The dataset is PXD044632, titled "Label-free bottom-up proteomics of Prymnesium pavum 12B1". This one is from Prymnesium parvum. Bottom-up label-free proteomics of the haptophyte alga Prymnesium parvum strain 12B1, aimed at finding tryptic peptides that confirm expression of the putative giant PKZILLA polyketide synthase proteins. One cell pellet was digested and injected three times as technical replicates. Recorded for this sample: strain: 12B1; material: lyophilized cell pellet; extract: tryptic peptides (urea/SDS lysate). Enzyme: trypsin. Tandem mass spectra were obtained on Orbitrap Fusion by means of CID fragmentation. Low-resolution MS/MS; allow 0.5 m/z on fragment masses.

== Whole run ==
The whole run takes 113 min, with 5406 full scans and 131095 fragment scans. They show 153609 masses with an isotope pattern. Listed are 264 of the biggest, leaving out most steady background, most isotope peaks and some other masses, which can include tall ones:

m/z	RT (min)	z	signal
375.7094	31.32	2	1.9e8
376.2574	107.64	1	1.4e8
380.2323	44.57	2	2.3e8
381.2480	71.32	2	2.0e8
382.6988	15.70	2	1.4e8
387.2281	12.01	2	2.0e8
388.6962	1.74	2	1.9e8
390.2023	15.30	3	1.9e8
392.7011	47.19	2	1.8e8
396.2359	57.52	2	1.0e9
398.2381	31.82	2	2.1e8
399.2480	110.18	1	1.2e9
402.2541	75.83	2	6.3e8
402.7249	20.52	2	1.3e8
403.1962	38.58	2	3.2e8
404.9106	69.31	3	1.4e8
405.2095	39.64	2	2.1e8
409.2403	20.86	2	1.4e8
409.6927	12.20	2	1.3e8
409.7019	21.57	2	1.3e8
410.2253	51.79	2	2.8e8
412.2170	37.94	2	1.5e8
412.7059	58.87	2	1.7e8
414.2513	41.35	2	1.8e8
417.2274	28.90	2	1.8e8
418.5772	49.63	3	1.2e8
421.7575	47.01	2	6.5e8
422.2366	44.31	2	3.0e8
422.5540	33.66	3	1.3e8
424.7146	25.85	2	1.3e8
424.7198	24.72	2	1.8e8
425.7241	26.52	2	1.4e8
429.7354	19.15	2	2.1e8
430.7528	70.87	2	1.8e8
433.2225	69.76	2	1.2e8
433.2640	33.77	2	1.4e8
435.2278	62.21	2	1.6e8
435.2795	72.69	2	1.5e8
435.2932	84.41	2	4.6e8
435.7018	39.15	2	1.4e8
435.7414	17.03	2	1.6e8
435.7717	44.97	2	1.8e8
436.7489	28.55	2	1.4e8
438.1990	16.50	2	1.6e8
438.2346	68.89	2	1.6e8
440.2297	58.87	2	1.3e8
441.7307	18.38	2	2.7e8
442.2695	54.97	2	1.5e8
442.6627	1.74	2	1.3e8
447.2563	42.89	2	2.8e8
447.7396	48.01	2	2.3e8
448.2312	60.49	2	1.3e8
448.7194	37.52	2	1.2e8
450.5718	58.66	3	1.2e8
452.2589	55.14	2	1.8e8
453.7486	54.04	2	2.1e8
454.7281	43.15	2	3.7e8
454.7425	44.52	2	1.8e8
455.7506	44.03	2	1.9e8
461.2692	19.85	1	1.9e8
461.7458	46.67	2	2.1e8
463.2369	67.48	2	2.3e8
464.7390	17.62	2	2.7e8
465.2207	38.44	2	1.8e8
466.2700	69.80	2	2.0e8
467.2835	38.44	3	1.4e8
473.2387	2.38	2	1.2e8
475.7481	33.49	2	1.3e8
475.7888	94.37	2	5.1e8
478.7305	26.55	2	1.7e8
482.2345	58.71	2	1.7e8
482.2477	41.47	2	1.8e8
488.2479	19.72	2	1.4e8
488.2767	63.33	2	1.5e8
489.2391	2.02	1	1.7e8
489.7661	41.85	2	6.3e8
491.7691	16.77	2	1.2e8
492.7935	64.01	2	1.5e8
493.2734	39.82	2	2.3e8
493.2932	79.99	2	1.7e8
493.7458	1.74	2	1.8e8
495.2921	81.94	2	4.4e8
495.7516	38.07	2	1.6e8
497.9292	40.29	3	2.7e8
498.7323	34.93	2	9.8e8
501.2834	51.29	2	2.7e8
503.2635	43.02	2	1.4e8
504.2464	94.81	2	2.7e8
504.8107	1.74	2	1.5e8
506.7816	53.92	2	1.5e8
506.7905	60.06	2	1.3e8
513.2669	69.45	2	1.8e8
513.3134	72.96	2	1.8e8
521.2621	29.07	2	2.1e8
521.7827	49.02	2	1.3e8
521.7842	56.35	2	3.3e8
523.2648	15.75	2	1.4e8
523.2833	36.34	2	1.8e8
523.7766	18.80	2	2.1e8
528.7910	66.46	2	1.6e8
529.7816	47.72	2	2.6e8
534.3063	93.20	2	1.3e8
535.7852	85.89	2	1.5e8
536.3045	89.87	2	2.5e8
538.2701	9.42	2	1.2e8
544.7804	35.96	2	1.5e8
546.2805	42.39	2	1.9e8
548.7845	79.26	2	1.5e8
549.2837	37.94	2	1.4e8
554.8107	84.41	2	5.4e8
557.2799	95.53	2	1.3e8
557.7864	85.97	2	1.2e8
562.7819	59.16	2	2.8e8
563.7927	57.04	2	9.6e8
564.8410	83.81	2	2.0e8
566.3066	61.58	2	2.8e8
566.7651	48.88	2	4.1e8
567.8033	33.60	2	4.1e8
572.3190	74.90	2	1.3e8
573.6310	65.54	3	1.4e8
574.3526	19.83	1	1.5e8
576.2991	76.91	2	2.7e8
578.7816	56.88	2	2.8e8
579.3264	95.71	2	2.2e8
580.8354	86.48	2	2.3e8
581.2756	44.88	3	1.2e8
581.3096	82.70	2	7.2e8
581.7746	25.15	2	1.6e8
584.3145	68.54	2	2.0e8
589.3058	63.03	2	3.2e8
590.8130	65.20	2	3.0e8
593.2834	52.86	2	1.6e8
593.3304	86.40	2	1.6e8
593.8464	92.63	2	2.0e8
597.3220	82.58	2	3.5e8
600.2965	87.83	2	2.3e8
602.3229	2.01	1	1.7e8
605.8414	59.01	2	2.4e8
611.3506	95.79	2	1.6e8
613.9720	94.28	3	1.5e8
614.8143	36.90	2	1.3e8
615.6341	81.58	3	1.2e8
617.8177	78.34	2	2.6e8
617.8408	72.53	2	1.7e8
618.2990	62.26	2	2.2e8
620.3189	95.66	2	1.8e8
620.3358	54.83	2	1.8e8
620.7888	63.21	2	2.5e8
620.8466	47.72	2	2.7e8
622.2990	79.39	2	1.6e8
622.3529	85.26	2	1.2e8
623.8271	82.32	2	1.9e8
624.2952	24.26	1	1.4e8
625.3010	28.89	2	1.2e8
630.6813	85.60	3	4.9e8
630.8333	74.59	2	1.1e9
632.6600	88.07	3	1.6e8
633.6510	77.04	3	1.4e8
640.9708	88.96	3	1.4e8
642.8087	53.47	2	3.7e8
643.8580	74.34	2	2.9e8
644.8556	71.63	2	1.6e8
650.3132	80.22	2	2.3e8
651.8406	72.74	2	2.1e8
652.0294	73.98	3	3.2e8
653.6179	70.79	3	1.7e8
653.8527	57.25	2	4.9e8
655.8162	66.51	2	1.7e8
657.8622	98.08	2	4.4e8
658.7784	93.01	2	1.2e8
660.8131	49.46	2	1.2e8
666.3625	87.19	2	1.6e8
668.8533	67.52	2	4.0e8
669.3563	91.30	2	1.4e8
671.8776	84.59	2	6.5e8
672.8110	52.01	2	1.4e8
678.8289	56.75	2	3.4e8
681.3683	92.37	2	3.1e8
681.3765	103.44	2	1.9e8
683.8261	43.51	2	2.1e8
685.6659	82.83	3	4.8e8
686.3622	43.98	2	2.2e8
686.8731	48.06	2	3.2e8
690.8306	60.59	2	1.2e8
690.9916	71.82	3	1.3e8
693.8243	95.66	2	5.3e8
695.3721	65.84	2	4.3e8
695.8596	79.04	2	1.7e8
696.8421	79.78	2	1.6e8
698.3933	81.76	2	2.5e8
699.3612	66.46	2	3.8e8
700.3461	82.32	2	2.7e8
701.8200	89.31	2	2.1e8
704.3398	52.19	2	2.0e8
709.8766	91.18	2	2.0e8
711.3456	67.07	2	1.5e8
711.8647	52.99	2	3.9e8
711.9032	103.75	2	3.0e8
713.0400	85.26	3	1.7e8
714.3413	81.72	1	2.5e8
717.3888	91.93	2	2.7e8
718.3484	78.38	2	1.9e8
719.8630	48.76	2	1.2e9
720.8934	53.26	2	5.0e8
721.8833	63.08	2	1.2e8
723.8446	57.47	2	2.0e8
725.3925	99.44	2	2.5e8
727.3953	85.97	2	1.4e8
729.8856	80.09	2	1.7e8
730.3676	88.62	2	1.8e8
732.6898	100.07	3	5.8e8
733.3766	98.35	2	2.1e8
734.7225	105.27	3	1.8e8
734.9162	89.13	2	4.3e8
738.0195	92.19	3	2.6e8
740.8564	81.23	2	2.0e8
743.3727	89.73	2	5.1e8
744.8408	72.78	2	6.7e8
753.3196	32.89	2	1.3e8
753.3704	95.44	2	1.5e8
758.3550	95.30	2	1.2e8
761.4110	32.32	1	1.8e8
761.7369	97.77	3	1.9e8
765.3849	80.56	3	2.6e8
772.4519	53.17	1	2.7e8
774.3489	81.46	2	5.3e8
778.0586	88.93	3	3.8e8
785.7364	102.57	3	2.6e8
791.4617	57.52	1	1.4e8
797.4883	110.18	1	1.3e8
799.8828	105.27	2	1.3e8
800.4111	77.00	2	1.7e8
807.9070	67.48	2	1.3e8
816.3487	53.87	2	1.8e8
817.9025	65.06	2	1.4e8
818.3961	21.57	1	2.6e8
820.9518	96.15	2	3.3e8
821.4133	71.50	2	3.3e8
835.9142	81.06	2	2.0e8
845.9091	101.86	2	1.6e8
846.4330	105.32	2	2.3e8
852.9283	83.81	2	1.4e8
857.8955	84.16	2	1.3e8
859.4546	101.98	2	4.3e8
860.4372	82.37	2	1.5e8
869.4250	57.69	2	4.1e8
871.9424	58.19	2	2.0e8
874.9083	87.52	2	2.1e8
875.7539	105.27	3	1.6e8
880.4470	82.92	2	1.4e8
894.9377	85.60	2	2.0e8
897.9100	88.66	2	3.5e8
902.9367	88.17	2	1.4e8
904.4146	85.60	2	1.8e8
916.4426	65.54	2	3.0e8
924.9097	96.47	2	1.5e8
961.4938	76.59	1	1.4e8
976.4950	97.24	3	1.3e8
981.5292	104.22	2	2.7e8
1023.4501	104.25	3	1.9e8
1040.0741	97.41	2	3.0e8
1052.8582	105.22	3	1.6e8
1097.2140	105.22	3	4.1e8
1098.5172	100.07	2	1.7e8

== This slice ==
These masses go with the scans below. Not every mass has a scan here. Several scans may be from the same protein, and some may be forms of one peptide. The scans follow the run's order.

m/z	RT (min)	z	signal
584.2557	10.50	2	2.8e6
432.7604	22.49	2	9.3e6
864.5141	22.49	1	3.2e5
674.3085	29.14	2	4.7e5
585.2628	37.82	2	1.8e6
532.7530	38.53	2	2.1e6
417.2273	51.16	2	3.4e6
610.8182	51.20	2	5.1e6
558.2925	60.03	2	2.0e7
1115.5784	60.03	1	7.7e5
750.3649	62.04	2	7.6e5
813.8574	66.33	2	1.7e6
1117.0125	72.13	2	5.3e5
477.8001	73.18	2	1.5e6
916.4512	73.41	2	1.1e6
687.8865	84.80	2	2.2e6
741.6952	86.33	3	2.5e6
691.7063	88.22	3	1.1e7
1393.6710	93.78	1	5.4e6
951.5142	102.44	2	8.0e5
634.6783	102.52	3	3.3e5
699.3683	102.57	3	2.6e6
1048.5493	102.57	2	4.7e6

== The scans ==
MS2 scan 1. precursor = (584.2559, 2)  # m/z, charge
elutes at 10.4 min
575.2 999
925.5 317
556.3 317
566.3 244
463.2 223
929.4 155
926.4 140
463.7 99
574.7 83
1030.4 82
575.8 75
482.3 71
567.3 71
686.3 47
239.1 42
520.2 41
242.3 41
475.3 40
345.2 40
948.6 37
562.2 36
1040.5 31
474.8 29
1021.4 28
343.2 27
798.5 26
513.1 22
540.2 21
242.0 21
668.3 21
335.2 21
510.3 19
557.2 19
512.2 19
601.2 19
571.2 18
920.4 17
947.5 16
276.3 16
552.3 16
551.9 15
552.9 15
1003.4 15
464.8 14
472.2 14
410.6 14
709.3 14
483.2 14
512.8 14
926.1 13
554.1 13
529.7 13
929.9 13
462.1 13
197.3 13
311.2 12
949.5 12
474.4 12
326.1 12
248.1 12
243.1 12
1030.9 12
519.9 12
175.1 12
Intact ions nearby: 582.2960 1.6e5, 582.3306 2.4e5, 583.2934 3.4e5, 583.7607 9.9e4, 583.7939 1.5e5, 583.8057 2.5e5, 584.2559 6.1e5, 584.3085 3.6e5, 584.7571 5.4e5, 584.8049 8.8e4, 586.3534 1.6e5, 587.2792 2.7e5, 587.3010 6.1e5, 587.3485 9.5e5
What it could be:
1) HTMSNDAYTK - very high, 99%
Source protein: 2-dehydro-3-deoxy-phosphogluconate aldolase (AB1Y20_006715, A0AB34IZ31)
Matched peaks:
* 239.1 = b2
* 482.3 = y4
* 483.2 = y4 isotope
* 575.2 = prec-H2O++
* 668.3 = b6-H2O
* 686.3 = b6
* 798.5 = y7
* 929.4 = y8
* 1021.4 = b9
* 1030.4 = y9

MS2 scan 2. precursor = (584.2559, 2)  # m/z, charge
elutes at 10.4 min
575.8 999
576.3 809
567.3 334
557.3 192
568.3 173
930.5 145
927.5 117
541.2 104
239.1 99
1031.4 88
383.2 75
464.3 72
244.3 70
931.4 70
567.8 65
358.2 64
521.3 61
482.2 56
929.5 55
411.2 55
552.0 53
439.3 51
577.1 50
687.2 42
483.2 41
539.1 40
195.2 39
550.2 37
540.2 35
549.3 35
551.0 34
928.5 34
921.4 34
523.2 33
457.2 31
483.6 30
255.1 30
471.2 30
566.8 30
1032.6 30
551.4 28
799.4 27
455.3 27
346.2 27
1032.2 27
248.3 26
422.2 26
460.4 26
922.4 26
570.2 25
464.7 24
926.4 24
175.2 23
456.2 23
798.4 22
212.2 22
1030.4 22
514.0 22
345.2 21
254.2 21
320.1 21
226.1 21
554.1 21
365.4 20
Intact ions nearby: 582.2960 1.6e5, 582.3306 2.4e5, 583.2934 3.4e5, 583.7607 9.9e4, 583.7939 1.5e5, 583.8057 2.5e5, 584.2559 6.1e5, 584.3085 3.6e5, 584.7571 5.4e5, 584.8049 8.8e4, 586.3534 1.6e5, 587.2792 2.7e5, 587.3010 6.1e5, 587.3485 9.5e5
The same precursor as scan 1 and at about the same time. Recurring here: scan 1's b2, y4, y7, y8 and y9.
What it could be:
1) HTMSNDAYTK - very high, 99%
Source protein: 2-dehydro-3-deoxy-phosphogluconate aldolase (AB1Y20_006715, A0AB34IZ31)
Matched peaks:
* 239.1 = b2
* 248.3 = y2
* 411.2 = y3
* 439.3 = b4-H2O
* 457.2 = b4
* 464.3 = y4-H2O
* 482.2 = y4
* 554.1 = b5-NH3
* 798.4 = y7
* 929.5 = y8
* 1030.4 = y9

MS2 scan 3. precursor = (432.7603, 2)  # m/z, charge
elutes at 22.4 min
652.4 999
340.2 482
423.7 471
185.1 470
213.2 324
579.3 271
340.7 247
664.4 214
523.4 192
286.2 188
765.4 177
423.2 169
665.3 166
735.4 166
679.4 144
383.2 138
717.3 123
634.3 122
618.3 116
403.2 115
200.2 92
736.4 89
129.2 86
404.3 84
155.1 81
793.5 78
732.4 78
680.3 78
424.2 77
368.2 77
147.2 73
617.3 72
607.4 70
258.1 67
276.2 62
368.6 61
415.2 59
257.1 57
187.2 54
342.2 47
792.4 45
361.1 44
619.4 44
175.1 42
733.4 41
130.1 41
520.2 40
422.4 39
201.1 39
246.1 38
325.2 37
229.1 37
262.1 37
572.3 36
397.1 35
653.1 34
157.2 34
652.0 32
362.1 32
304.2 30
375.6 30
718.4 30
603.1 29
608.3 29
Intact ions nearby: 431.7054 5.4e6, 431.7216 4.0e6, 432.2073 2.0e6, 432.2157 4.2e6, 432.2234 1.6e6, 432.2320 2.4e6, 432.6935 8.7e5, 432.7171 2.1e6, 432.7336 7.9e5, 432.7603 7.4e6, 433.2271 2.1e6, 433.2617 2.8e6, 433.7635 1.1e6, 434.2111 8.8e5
What it could be:
1) VLETFKK - very high, 98%
Source protein: 2-dehydro-3-deoxy-phosphogluconate aldolase (AB1Y20_006715, A0AB34IZ31)
Matched peaks:
* 129.2 = y1-H2O
* 147.2 = y1
* 185.1 = a2
* 213.2 = b2
* 257.1 = y2-H2O
* 258.1 = y2-NH3
* 342.2 = b3
* 383.2 = y6++
* 422.4 = y3
* 423.7 = prec-H2O++
* 523.4 = y4
* 572.3 = b5-H2O
* 634.3 = y5-H2O
* 652.4 = y5
* 765.4 = y6

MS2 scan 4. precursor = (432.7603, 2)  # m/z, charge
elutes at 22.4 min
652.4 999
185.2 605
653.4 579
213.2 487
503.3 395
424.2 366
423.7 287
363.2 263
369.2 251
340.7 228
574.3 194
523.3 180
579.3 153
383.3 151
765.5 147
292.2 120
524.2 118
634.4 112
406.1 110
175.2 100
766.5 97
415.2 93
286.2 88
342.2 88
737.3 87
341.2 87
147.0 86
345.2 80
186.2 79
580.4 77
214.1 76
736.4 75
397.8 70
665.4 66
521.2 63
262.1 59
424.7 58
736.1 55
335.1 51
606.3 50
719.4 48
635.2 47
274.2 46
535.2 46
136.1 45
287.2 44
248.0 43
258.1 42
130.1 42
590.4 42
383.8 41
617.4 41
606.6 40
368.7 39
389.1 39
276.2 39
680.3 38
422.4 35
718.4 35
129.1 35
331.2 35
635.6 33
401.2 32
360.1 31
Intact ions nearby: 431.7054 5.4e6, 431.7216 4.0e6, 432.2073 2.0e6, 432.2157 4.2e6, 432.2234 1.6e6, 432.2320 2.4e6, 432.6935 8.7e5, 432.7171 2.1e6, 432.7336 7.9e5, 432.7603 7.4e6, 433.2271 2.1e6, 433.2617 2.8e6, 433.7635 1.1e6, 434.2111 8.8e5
The same precursor as scan 3 and at about the same time. Shared peaks include that scan's b2, b3, y1, y3, y4, y5, y6 and y6++.
What it could be:
1) VLETFKK - very high, 99%
Source protein: 2-dehydro-3-deoxy-phosphogluconate aldolase (AB1Y20_006715, A0AB34IZ31)
Matched peaks:
* 130.1 = y1-NH3
* 147.0 = y1
* 185.2 = a2
* 213.2 = b2
* 342.2 = b3
* 383.3 = y6++
* 422.4 = y3
* 424.2 = prec-H2O++
* 523.3 = y4
* 590.4 = b5
* 634.4 = y5-H2O
* 635.2 = y5-H2O isotope
* 652.4 = y5
* 718.4 = b6
* 765.5 = y6

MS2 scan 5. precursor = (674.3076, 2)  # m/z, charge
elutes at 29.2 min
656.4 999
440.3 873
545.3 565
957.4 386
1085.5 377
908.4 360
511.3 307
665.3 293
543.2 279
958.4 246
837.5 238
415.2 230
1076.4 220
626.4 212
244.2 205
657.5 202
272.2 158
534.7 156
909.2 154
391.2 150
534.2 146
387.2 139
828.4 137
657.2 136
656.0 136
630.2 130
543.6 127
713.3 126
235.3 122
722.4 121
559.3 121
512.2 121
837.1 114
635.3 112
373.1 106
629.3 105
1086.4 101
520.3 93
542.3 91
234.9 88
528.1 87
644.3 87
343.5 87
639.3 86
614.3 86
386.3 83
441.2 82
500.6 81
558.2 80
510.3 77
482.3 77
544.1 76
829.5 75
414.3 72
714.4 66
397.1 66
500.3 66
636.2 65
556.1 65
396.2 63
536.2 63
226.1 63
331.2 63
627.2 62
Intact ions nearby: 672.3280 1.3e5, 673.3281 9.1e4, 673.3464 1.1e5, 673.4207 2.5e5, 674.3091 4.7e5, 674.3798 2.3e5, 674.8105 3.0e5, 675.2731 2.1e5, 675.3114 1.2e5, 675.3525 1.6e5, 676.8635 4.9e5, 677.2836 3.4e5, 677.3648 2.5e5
What it could be:
1) YVQEDSDAPAPR - very high, 99%
Source protein: Uncharacterized protein (AB1Y20_019188, A0AB34JRM7)
Matched peaks:
* 235.3 = a2
* 272.2 = y2
* 373.1 = b3-H2O
* 391.2 = b3
* 440.3 = y4
* 441.2 = y4 isotope
* 511.3 = y5
* 512.2 = y5 isotope
* 520.3 = b4
* 543.2 = y10++
* 626.4 = y6
* 627.2 = y6 isotope
* 635.3 = b5
* 665.3 = prec-H2O++
* 713.3 = y7
* 714.4 = y7 isotope
* 722.4 = b6
* 828.4 = y8
* 829.5 = y8 isotope
* 837.5 = b7
* 908.4 = b8
* 909.2 = b8 isotope
* 957.4 = y9
* 958.4 = y9 isotope
* 1076.4 = b10
* 1085.5 = y10
* 1086.4 = y10 isotope

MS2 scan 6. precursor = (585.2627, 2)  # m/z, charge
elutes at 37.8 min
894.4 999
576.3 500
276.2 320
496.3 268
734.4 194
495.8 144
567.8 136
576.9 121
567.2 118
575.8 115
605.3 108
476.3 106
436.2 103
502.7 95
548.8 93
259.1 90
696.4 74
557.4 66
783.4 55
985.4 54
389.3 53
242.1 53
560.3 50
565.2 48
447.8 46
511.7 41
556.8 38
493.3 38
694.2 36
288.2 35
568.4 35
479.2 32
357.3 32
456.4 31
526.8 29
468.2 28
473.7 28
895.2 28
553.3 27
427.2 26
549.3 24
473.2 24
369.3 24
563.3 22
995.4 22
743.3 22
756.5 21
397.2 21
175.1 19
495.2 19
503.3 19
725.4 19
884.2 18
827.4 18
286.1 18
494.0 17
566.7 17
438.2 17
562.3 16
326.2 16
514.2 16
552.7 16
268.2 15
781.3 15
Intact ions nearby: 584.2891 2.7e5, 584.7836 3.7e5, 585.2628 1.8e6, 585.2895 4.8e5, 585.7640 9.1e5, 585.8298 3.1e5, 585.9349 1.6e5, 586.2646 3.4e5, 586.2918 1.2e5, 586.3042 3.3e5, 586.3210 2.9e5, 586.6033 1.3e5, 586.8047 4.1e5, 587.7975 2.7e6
What it could be:
1) FQC(cam)EESTLR - very high, 99%
Source protein: GTP cyclohydrolase II (AB1Y20_001569, A0AB34K846)
Matched peaks:
* 175.1 = y1
* 259.1 = b2-NH3
* 276.2 = b2
* 288.2 = y2
* 389.3 = y3
* 436.2 = b3
* 447.8 = y7++
* 476.3 = y4
* 502.7 = y8-H2O++
* 565.2 = b4
* 576.3 = prec-H2O++
* 605.3 = y5
* 694.2 = b5
* 734.4 = y6
* 781.3 = b6
* 894.4 = y7
* 895.2 = y7 isotope
* 995.4 = b8

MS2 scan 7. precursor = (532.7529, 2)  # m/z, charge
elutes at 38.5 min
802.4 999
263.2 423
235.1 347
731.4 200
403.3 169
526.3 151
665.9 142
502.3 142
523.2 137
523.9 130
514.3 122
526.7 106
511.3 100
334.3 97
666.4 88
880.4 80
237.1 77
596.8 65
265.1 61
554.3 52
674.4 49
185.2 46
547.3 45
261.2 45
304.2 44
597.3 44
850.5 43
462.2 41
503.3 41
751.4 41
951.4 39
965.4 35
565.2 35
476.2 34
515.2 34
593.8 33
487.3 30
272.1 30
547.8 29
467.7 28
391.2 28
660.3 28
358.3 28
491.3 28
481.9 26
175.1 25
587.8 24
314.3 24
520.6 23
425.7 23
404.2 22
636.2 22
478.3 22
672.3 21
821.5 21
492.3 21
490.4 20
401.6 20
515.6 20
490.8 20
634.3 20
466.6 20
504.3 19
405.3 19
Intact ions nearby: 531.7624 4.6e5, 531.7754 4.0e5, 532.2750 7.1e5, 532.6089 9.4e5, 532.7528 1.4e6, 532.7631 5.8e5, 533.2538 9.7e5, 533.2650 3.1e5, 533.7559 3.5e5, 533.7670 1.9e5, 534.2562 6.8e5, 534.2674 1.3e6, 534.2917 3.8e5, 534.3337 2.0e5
What it could be:
1) VYAGYYSGGK - very high, 99%
Source protein: GTP cyclohydrolase II (AB1Y20_001569, A0AB34K846)
Matched peaks:
* 235.1 = a2
* 261.2 = y3
* 263.2 = b2
* 334.3 = b3
* 391.2 = b4
* 511.3 = y5
* 523.9 = prec-H2O++
* 526.3 = a5
* 554.3 = b5
* 674.4 = y6
* 731.4 = y7
* 802.4 = y8
* 965.4 = y9

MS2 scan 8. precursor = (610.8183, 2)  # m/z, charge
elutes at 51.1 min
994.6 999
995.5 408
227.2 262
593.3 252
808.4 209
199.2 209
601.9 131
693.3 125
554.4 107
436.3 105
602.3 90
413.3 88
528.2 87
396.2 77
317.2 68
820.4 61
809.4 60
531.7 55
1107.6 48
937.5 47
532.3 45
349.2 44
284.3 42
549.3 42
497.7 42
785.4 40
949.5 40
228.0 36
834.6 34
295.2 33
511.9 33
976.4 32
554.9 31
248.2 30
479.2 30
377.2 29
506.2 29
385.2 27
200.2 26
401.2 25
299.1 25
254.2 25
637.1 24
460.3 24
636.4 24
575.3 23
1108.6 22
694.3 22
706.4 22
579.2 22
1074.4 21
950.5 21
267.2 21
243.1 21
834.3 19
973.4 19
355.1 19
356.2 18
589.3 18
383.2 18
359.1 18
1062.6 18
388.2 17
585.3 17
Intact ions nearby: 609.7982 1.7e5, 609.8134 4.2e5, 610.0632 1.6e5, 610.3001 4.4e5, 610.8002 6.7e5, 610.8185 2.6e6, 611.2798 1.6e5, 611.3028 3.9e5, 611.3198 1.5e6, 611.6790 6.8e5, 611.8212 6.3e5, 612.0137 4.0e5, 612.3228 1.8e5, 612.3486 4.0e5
What it could be:
1) ILGEDGSLSTTK - very high, 99%
Source protein: GTP cyclohydrolase II (AB1Y20_001569, A0AB34K846)
Matched peaks:
* 199.2 = a2
* 227.2 = b2
* 248.2 = y2
* 284.3 = b3
* 349.2 = y3
* 385.2 = a4
* 413.3 = b4
* 436.3 = y4
* 497.7 = y10++
* 528.2 = b5
* 532.3 = y5-NH3
* 549.3 = y5
* 554.4 = y11++
* 585.3 = b6
* 601.9 = prec-H2O++
* 636.4 = y6
* 693.3 = y7
* 694.3 = y7 isotope
* 785.4 = b8
* 808.4 = y8
* 809.4 = y8 isotope
* 937.5 = y9
* 976.4 = y10-H2O
* 994.6 = y10
* 995.5 = y10 isotope
* 1074.4 = b11
* 1107.6 = y11
* 1108.6 = y11 isotope

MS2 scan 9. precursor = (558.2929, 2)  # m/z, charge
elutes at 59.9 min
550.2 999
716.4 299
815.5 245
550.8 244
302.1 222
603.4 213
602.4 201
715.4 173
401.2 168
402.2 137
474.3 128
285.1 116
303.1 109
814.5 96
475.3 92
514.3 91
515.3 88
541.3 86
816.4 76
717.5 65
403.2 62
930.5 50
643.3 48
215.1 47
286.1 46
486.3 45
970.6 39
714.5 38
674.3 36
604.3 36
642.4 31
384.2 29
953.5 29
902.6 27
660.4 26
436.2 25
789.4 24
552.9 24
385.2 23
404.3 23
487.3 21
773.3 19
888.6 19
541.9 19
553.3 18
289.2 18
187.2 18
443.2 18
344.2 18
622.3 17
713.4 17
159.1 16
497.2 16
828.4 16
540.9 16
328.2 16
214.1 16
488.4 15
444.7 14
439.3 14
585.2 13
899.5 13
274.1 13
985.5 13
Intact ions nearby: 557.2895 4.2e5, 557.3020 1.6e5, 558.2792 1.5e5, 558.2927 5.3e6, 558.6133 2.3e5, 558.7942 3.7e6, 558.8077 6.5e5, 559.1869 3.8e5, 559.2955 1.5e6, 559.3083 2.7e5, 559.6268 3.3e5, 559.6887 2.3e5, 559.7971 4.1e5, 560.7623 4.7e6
What it could be:
1) WDVIQANAAK - very high, 99%
Source protein: 2-dehydro-3-deoxy-phosphogluconate aldolase (AB1Y20_006715, A0AB34IZ31)
Matched peaks:
* 285.1 = b2-NH3
* 289.2 = y3
* 302.1 = b2
* 384.2 = b3-NH3
* 401.2 = b3
* 403.2 = y4
* 404.3 = y4 isotope
* 474.3 = y5
* 486.3 = a4
* 514.3 = b4
* 550.2 = prec-NH3++
* 602.4 = y6
* 642.4 = b5
* 713.4 = b6
* 715.4 = y7
* 814.5 = y8

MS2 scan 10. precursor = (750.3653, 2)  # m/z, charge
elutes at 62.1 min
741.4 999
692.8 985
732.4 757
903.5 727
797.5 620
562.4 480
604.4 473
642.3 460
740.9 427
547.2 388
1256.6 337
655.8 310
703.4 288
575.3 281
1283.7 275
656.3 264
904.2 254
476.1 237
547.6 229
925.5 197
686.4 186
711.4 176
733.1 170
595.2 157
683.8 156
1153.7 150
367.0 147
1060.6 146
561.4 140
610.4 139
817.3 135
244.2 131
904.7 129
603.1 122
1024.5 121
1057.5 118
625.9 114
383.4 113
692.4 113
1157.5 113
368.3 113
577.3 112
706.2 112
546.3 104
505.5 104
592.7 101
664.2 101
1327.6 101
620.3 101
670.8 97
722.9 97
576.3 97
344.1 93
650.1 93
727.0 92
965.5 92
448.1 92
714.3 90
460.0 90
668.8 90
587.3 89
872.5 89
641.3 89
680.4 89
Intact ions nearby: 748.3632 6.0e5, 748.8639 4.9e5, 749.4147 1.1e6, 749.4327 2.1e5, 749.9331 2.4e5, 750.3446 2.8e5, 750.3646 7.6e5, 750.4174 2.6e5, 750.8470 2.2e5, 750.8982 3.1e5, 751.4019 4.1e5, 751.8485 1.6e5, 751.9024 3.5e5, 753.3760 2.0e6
What it could be:
1) C(cam)WEVQPTGQAVPK - very high, 99%
Source protein: mRNA export factor (AB1Y20_023740, A0AB34JG94)
Matched peaks:
* 244.2 = y2
* 448.1 = a3
* 476.1 = b3
* 547.2 = a4
* 575.3 = b4
* 576.3 = b4 isotope
* 577.3 = y11++
* 703.4 = b5
* 741.4 = prec-H2O++
* 797.5 = y8
* 925.5 = y9
* 1024.5 = y10
* 1153.7 = y11
* 1157.5 = b10
* 1256.6 = b11

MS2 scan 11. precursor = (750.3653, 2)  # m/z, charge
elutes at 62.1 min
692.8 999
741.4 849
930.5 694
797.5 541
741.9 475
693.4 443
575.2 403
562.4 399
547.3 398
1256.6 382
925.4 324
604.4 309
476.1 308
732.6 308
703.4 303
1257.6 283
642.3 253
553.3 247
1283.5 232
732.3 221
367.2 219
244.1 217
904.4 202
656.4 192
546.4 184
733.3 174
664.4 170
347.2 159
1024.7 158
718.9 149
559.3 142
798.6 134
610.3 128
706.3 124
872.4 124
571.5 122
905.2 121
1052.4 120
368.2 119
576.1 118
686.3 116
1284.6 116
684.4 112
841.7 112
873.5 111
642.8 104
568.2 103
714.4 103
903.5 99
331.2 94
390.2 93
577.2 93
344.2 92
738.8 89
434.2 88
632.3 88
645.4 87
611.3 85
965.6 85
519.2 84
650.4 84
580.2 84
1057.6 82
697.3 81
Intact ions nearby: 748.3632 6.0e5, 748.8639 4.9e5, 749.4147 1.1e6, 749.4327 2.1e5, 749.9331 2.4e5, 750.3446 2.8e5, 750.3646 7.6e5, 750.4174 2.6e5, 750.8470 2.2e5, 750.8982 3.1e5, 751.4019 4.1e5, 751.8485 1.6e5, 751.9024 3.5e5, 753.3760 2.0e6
Same precursor as scan 10 and at about the same time. The peaks in common include scan 10's b3, b4, b5, b11, y2, y8 and y9.
What it could be:
1) C(cam)WEVQPTGQAVPK - high, 90%
Source protein: mRNA export factor (AB1Y20_023740, A0AB34JG94)
Matched peaks:
* 244.1 = y2
* 347.2 = b2
* 476.1 = b3
* 575.2 = b4
* 576.1 = b4 isotope
* 686.3 = b5-NH3
* 703.4 = b5
* 741.4 = prec-H2O++
* 797.5 = y8
* 798.6 = y8 isotope
* 925.4 = y9
* 1256.6 = b11
* 1257.6 = b11 isotope

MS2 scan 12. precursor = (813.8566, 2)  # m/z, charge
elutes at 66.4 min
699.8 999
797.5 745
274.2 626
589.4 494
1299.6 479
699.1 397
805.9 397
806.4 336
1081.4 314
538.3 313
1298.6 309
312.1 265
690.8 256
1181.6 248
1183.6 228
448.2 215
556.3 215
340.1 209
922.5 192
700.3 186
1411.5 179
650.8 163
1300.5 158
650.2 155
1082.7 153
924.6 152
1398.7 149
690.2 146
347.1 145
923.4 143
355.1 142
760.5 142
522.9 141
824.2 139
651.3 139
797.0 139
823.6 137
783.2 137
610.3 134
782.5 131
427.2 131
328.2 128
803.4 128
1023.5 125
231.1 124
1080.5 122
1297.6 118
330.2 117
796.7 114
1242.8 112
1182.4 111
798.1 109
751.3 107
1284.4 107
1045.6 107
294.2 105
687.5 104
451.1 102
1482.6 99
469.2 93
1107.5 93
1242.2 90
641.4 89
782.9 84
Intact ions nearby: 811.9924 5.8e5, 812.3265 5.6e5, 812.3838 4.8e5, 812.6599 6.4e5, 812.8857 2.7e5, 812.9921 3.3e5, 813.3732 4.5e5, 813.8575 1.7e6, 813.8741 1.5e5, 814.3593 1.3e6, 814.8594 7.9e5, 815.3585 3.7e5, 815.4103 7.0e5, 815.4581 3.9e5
What it could be:
1) VMVGC(cam)GTVM(ox)DIDDAK - high, 90%
Source protein: 2-dehydro-3-deoxy-phosphogluconate aldolase (AB1Y20_006715, A0AB34IZ31)
Matched peaks:
* 231.1 = b2
* 312.1 = b3-H2O
* 330.2 = b3
* 448.2 = y4
* 699.1 = y13++
* 922.5 = y8
* 923.4 = y8 isotope
* 1023.5 = y9
* 1080.5 = y10
* 1297.6 = y12

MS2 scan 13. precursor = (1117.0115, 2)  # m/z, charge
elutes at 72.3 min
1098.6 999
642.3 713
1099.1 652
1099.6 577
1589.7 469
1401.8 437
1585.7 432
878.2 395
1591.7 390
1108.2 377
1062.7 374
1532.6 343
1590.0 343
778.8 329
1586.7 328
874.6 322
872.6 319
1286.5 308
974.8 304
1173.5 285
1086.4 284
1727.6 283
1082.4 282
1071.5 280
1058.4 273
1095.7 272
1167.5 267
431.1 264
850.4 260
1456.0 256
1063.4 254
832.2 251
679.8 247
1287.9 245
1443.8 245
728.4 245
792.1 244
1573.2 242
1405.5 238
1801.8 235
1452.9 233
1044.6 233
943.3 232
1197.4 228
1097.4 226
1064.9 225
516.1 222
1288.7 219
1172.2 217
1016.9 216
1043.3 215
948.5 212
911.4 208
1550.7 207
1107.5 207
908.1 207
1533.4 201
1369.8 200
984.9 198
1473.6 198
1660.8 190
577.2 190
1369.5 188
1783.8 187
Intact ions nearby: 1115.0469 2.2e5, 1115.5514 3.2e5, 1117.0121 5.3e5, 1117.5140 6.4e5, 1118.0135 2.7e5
What it could be: none found

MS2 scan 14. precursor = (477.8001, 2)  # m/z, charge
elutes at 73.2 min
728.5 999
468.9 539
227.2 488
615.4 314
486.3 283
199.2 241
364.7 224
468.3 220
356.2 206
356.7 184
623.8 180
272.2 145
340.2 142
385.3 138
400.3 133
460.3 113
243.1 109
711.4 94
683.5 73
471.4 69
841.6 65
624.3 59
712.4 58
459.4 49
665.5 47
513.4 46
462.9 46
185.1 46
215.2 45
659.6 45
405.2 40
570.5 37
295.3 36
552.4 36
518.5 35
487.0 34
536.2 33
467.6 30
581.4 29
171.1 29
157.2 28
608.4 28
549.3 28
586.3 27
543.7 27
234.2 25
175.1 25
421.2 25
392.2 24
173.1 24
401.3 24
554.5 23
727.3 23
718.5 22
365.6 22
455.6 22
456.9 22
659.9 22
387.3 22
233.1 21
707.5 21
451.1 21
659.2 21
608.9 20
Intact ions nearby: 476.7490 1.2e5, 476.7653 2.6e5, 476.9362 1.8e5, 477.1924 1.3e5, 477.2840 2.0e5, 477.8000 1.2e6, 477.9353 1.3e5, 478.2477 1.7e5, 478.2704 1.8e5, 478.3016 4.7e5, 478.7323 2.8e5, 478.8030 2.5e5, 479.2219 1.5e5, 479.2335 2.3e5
What it could be:
1) ILIETLPR - very high, 99%
Source protein: Vacuolar protein 8 (AB1Y20_016154, A0AB34JYS8)
Matched peaks:
* 157.2 = y1-H2O
* 175.1 = y1
* 199.2 = a2
* 227.2 = b2
* 272.2 = y2
* 340.2 = b3
* 364.7 = y6++
* 385.3 = y3
* 468.9 = prec-H2O++
* 486.3 = y4
* 552.4 = b5-H2O
* 570.5 = b5
* 615.4 = y5
* 665.5 = b6-H2O
* 683.5 = b6
* 711.4 = y6-NH3
* 728.5 = y6
* 841.6 = y7

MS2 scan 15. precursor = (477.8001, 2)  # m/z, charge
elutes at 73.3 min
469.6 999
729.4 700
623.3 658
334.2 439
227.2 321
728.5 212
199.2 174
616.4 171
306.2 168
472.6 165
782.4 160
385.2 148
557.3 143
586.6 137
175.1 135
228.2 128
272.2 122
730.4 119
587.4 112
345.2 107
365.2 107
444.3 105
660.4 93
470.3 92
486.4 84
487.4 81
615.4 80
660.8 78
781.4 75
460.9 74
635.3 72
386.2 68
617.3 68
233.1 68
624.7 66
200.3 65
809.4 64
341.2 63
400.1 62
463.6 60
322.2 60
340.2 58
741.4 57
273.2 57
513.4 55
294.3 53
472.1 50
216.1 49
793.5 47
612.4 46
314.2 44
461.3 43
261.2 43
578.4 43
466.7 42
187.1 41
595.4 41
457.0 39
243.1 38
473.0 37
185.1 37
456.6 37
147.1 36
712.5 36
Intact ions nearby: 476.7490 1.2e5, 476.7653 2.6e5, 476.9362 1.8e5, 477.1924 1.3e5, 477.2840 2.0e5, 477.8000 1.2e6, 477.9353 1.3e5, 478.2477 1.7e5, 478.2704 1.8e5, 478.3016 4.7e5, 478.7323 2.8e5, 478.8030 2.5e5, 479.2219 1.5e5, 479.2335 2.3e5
Same precursor as scan 14 and at about the same time. Shared peaks include scan 14's b3, y1, y2, y3, y4, y5, y6 and y6++.
What it could be:
1) ILIETLPR - very high, 99%
Source protein: Vacuolar protein 8 (AB1Y20_016154, A0AB34JYS8)
Matched peaks:
* 175.1 = y1
* 199.2 = a2
* 227.2 = b2
* 272.2 = y2
* 322.2 = b3-H2O
* 340.2 = b3
* 365.2 = y6++
* 385.2 = y3
* 486.4 = y4
* 615.4 = y5
* 728.5 = y6

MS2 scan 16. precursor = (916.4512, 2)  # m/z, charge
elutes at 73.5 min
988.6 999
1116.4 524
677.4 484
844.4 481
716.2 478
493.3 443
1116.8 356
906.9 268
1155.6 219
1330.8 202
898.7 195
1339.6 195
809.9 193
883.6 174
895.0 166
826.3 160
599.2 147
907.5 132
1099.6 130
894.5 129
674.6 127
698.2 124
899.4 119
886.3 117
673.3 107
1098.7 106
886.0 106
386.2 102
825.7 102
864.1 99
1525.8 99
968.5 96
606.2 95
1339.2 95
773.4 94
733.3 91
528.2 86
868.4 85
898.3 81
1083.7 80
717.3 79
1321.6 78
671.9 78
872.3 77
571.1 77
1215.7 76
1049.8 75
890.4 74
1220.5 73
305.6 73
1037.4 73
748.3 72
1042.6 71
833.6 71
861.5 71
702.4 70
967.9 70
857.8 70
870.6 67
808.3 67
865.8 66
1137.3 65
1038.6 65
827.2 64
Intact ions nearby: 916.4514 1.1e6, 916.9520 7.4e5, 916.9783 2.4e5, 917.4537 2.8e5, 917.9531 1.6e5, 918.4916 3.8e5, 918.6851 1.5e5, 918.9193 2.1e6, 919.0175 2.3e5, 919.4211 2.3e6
What it could be:
1) AAAC(cam)GADVQPTIAISVC(cam)K - very high, 99%
Source protein: GTP cyclohydrolase II (AB1Y20_001569, A0AB34K846)
Matched peaks:
* 493.3 = y4
* 599.2 = b7-H2O
* 677.4 = y6
* 698.2 = b8-H2O
* 716.2 = b8
* 717.3 = b8 isotope
* 773.4 = y7-NH3
* 809.9 = y15++
* 826.3 = b9-H2O
* 827.2 = b9-H2O isotope
* 844.4 = b9
* 907.5 = prec-H2O++
* 988.6 = y9
* 1042.6 = b11
* 1098.7 = y10-H2O
* 1099.6 = y10-NH3
* 1116.4 = y10
* 1155.6 = b12
* 1215.7 = y11
* 1321.6 = b14-H2O
* 1330.8 = y12
* 1339.6 = b14
* 1525.8 = b16

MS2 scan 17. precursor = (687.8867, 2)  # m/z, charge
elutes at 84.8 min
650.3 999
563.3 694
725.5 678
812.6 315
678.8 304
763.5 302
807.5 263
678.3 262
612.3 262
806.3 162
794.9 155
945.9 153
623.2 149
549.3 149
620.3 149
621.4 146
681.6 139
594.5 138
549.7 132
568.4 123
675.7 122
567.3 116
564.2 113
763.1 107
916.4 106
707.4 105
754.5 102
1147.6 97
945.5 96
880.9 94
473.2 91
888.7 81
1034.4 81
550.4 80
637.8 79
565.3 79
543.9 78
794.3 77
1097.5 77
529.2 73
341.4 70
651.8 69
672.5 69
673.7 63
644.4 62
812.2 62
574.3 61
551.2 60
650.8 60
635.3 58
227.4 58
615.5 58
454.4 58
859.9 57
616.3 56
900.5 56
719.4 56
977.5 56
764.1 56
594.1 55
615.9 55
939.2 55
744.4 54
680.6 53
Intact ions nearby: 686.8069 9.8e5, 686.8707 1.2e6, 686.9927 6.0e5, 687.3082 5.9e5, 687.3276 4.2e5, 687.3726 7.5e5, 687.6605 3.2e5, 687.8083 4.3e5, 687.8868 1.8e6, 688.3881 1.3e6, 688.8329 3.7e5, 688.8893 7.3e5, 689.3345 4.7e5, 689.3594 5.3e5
What it could be:
1) GAVVATLLSPQYR - high, 90%
Source protein: GTP cyclohydrolase II (AB1Y20_001569, A0AB34K846)
Matched peaks:
* 563.3 = y4
* 564.2 = y4 isotope
* 574.3 = y10++
* 612.3 = b7
* 650.3 = y5
* 678.8 = prec-H2O++
* 707.4 = b8-H2O
* 725.5 = b8
* 763.5 = y6
* 812.6 = b9
* 977.5 = y8
* 1147.6 = y10

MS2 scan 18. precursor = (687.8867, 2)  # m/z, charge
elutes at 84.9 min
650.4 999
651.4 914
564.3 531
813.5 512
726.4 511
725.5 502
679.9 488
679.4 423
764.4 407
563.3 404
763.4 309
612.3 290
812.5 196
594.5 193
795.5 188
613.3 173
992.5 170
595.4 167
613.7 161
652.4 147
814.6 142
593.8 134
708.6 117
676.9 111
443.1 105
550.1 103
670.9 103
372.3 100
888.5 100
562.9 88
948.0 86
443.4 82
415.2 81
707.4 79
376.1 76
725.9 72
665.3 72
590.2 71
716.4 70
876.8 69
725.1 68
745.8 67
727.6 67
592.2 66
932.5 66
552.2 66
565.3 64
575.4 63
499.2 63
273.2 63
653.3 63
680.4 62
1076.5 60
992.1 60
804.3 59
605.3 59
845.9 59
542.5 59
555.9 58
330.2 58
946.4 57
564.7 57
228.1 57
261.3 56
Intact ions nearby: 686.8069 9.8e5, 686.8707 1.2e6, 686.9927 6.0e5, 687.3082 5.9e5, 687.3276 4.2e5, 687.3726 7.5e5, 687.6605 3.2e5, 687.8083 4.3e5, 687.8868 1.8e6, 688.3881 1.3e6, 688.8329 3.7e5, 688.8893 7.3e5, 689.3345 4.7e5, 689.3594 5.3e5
Same precursor as scan 17 and at about the same time. Recurring here: that scan's b7, b8, b9, y4, y5 and y6.
What it could be:
1) GAVVATLLSPQYR - high, 90%
Source protein: GTP cyclohydrolase II (AB1Y20_001569, A0AB34K846)
Matched peaks:
* 228.1 = b3
* 499.2 = b6
* 563.3 = y4
* 594.5 = b7-H2O
* 612.3 = b7
* 650.4 = y5
* 679.4 = prec-H2O++
* 707.4 = b8-H2O
* 725.5 = b8
* 763.4 = y6
* 812.5 = b9

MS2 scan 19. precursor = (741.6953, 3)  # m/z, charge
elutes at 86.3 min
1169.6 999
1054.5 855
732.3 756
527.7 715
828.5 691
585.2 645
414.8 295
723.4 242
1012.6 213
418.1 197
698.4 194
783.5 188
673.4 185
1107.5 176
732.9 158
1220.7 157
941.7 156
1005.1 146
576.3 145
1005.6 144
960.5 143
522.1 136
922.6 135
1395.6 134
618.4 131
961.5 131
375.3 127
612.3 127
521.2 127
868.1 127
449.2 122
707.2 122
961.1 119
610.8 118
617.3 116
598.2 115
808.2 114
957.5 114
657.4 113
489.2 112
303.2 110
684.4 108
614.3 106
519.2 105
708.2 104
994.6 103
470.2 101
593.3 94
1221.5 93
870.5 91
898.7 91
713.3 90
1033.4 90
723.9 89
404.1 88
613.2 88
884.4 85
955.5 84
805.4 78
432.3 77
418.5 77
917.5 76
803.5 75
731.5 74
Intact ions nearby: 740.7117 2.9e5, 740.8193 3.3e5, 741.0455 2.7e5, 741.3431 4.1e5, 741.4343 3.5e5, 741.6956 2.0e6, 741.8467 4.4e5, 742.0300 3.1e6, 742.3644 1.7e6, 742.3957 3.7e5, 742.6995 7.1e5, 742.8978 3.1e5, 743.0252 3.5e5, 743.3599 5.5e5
What it could be:
1) LTTHPSNFGVDPEPIEWGAR - very high, 99%
Source protein: GTP cyclohydrolase II (AB1Y20_001569, A0AB34K846)
Matched peaks:
* 303.2 = y3
* 414.8 = y7++
* 489.2 = y4
* 527.7 = b10++
* 585.2 = y10++ or b11++
* 618.4 = y5
* 698.4 = b13++
* 731.5 = y6
* 803.5 = b15++
* 828.5 = y7
* 868.1 = b16++
* 870.5 = a8
* 955.5 = b9
* 957.5 = y8
* 961.1 = b17++
* 1005.1 = y18++
* 1054.5 = y9 or b10
* 1169.6 = y10 or b11
* 1395.6 = b13

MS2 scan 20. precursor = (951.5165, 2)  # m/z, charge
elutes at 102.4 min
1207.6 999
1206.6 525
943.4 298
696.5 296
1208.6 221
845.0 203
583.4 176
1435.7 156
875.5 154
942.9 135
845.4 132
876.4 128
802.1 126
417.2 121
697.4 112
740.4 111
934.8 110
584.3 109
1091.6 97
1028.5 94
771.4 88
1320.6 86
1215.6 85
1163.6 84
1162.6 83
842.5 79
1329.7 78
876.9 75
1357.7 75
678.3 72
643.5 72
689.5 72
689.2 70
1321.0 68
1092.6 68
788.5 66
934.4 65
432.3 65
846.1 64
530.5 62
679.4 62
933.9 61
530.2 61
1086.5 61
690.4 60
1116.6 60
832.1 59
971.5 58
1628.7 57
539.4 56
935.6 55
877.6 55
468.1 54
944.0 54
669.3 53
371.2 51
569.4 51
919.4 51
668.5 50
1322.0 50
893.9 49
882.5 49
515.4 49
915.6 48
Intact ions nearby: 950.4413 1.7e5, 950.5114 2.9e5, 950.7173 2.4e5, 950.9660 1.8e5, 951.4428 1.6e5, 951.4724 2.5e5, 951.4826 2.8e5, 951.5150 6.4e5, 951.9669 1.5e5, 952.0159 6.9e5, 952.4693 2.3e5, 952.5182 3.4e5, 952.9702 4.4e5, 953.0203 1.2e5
What it could be:
1) LVAALDLPYASVQESVAR - high, 90%
Source protein: Vacuolar protein 8 (AB1Y20_016154, A0AB34JYS8)
Matched peaks:
* 432.3 = y4
* 583.4 = b6
* 668.5 = a7
* 689.5 = y6
* 696.5 = b7
* 697.4 = b7 isotope
* 771.4 = y7-NH3
* 788.5 = y7
* 845.4 = y16++
* 875.5 = y8
* 942.9 = prec-H2O++
* 943.4 = prec-NH3++
* 1091.6 = y10-H2O
* 1206.6 = y11

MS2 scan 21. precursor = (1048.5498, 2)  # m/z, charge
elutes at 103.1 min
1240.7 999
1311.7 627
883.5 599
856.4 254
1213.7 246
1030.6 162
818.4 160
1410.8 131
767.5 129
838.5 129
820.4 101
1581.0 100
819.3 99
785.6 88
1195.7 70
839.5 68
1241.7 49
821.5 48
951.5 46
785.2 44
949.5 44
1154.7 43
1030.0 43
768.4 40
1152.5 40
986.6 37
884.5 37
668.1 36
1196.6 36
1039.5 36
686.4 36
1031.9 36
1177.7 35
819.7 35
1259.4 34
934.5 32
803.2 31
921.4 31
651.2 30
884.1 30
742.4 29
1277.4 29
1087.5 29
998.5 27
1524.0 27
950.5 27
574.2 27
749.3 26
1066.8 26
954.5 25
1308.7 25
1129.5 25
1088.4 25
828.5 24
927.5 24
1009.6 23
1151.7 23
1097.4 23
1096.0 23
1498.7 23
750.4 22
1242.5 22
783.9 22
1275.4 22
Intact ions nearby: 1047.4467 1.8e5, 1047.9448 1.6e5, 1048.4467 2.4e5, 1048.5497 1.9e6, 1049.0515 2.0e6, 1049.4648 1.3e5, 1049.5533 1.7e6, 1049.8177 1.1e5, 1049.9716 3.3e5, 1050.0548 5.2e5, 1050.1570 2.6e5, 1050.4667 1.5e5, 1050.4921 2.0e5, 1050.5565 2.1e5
What it could be:
1) NGASSVGLVAPLFPPDAVAGEK - high, 90%
Source protein: 2-dehydro-3-deoxy-phosphogluconate aldolase (AB1Y20_006715, A0AB34IZ31)
Matched peaks:
* 686.4 = b8
* 767.5 = b9-H2O
* 785.6 = b9
* 828.5 = a10
* 838.5 = b10-H2O
* 856.4 = b10
* 883.5 = y9
* 884.1 = y18++
* 927.5 = y19++
* 1030.6 = y10
* 1195.7 = b13-H2O
* 1213.7 = b13
* 1240.7 = y12
* 1241.7 = y12 isotope
* 1311.7 = y13
* 1410.8 = y14
* 1524.0 = y15
* 1581.0 = y16

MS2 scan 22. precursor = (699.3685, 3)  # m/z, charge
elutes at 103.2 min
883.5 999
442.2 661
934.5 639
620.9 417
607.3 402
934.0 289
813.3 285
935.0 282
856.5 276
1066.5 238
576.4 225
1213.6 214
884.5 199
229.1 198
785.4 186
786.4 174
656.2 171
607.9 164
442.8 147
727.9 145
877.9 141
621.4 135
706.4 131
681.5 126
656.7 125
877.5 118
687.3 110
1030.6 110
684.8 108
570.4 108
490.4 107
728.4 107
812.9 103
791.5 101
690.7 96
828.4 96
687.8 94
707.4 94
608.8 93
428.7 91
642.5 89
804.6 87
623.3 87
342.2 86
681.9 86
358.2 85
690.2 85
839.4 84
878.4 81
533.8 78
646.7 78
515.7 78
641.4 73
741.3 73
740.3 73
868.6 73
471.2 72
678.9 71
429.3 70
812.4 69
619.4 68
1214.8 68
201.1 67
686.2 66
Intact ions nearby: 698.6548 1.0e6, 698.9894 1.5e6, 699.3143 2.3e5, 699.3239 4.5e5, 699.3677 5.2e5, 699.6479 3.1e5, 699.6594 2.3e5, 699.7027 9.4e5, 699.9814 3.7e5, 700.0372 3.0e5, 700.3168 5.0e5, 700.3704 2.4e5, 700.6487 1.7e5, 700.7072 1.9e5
Same neutral mass as scan 21, at another charge and at about the same time. The peaks in common include that scan's b8, b9, b10, b13, y9 and y10.
What it could be:
1) NGASSVGLVAPLFPPDAVAGEK - high, 90%
Source protein: 2-dehydro-3-deoxy-phosphogluconate aldolase (AB1Y20_006715, A0AB34IZ31)
Matched peaks:
* 442.2 = y9++
* 515.7 = y10++
* 533.8 = b12++
* 607.3 = b13++
* 620.9 = y12++
* 656.7 = y13++
* 686.2 = b8
* 785.4 = b9
* 786.4 = y8
* 828.4 = a10
* 839.4 = b10-NH3
* 856.5 = b10
* 883.5 = y9
* 884.5 = y9 isotope
* 1030.6 = y10
* 1066.5 = b12
* 1213.6 = b13
* 1214.8 = b13 isotope

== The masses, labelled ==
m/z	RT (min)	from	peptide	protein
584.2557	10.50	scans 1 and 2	HTMSNDAYTK	2-dehydro-3-deoxy-phosphogluconate aldolase (A0AB34IZ31)
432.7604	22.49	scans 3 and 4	VLETFKK	2-dehydro-3-deoxy-phosphogluconate aldolase (A0AB34IZ31)
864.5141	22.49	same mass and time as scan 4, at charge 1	VLETFKK	2-dehydro-3-deoxy-phosphogluconate aldolase (A0AB34IZ31)
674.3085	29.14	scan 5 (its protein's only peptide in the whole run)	YVQEDSDAPAPR	Uncharacterized protein (A0AB34JRM7) (rests on one peptide)
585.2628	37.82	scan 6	FQC(cam)EESTLR	GTP cyclohydrolase II (A0AB34K846)
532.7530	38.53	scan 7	VYAGYYSGGK	GTP cyclohydrolase II (A0AB34K846)
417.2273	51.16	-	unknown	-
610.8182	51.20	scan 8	ILGEDGSLSTTK	GTP cyclohydrolase II (A0AB34K846)
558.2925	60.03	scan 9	WDVIQANAAK	2-dehydro-3-deoxy-phosphogluconate aldolase (A0AB34IZ31)
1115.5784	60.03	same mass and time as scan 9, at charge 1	WDVIQANAAK	2-dehydro-3-deoxy-phosphogluconate aldolase (A0AB34IZ31)
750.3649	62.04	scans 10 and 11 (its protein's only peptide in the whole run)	C(cam)WEVQPTGQAVPK	mRNA export factor (A0AB34JG94) (rests on one peptide)
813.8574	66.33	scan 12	VMVGC(cam)GTVM(ox)DIDDAK	2-dehydro-3-deoxy-phosphogluconate aldolase (A0AB34IZ31)
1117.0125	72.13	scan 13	unknown	-
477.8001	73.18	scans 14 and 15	ILIETLPR	Vacuolar protein 8 (A0AB34JYS8)
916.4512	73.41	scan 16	AAAC(cam)GADVQPTIAISVC(cam)K	GTP cyclohydrolase II (A0AB34K846)
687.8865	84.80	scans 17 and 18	GAVVATLLSPQYR	GTP cyclohydrolase II (A0AB34K846)
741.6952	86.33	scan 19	LTTHPSNFGVDPEPIEWGAR	GTP cyclohydrolase II (A0AB34K846)
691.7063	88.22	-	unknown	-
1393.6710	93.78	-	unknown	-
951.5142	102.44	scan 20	LVAALDLPYASVQESVAR	Vacuolar protein 8 (A0AB34JYS8)
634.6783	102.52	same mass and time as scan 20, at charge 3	LVAALDLPYASVQESVAR	Vacuolar protein 8 (A0AB34JYS8)
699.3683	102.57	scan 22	NGASSVGLVAPLFPPDAVAGEK	2-dehydro-3-deoxy-phosphogluconate aldolase (A0AB34IZ31)
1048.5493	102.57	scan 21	NGASSVGLVAPLFPPDAVAGEK	2-dehydro-3-deoxy-phosphogluconate aldolase (A0AB34IZ31)

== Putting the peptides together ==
- Scans 1, 2, 3, 4, 9, 12, 21 and 22: 5 peptides of 2-dehydro-3-deoxy-phosphogluconate aldolase (AB1Y20_006715, A0AB34IZ31). These scans cover residues 18-27, 35-41, 95-109 and 202-233 of its 243 residues.
- Scans 6, 7, 8, 16, 17, 18 and 19: 6 peptides of GTP cyclohydrolase II (AB1Y20_001569, A0AB34K846). These scans cover residues 13-32, 158-169, 185-193, 447-459, 531-548 and 805-814 of its 832 residues.
- Scans 14, 15 and 20: 2 peptides of Vacuolar protein 8 (AB1Y20_016154, A0AB34JYS8). These scans cover residues 564-571 and 608-625 of its 793 residues.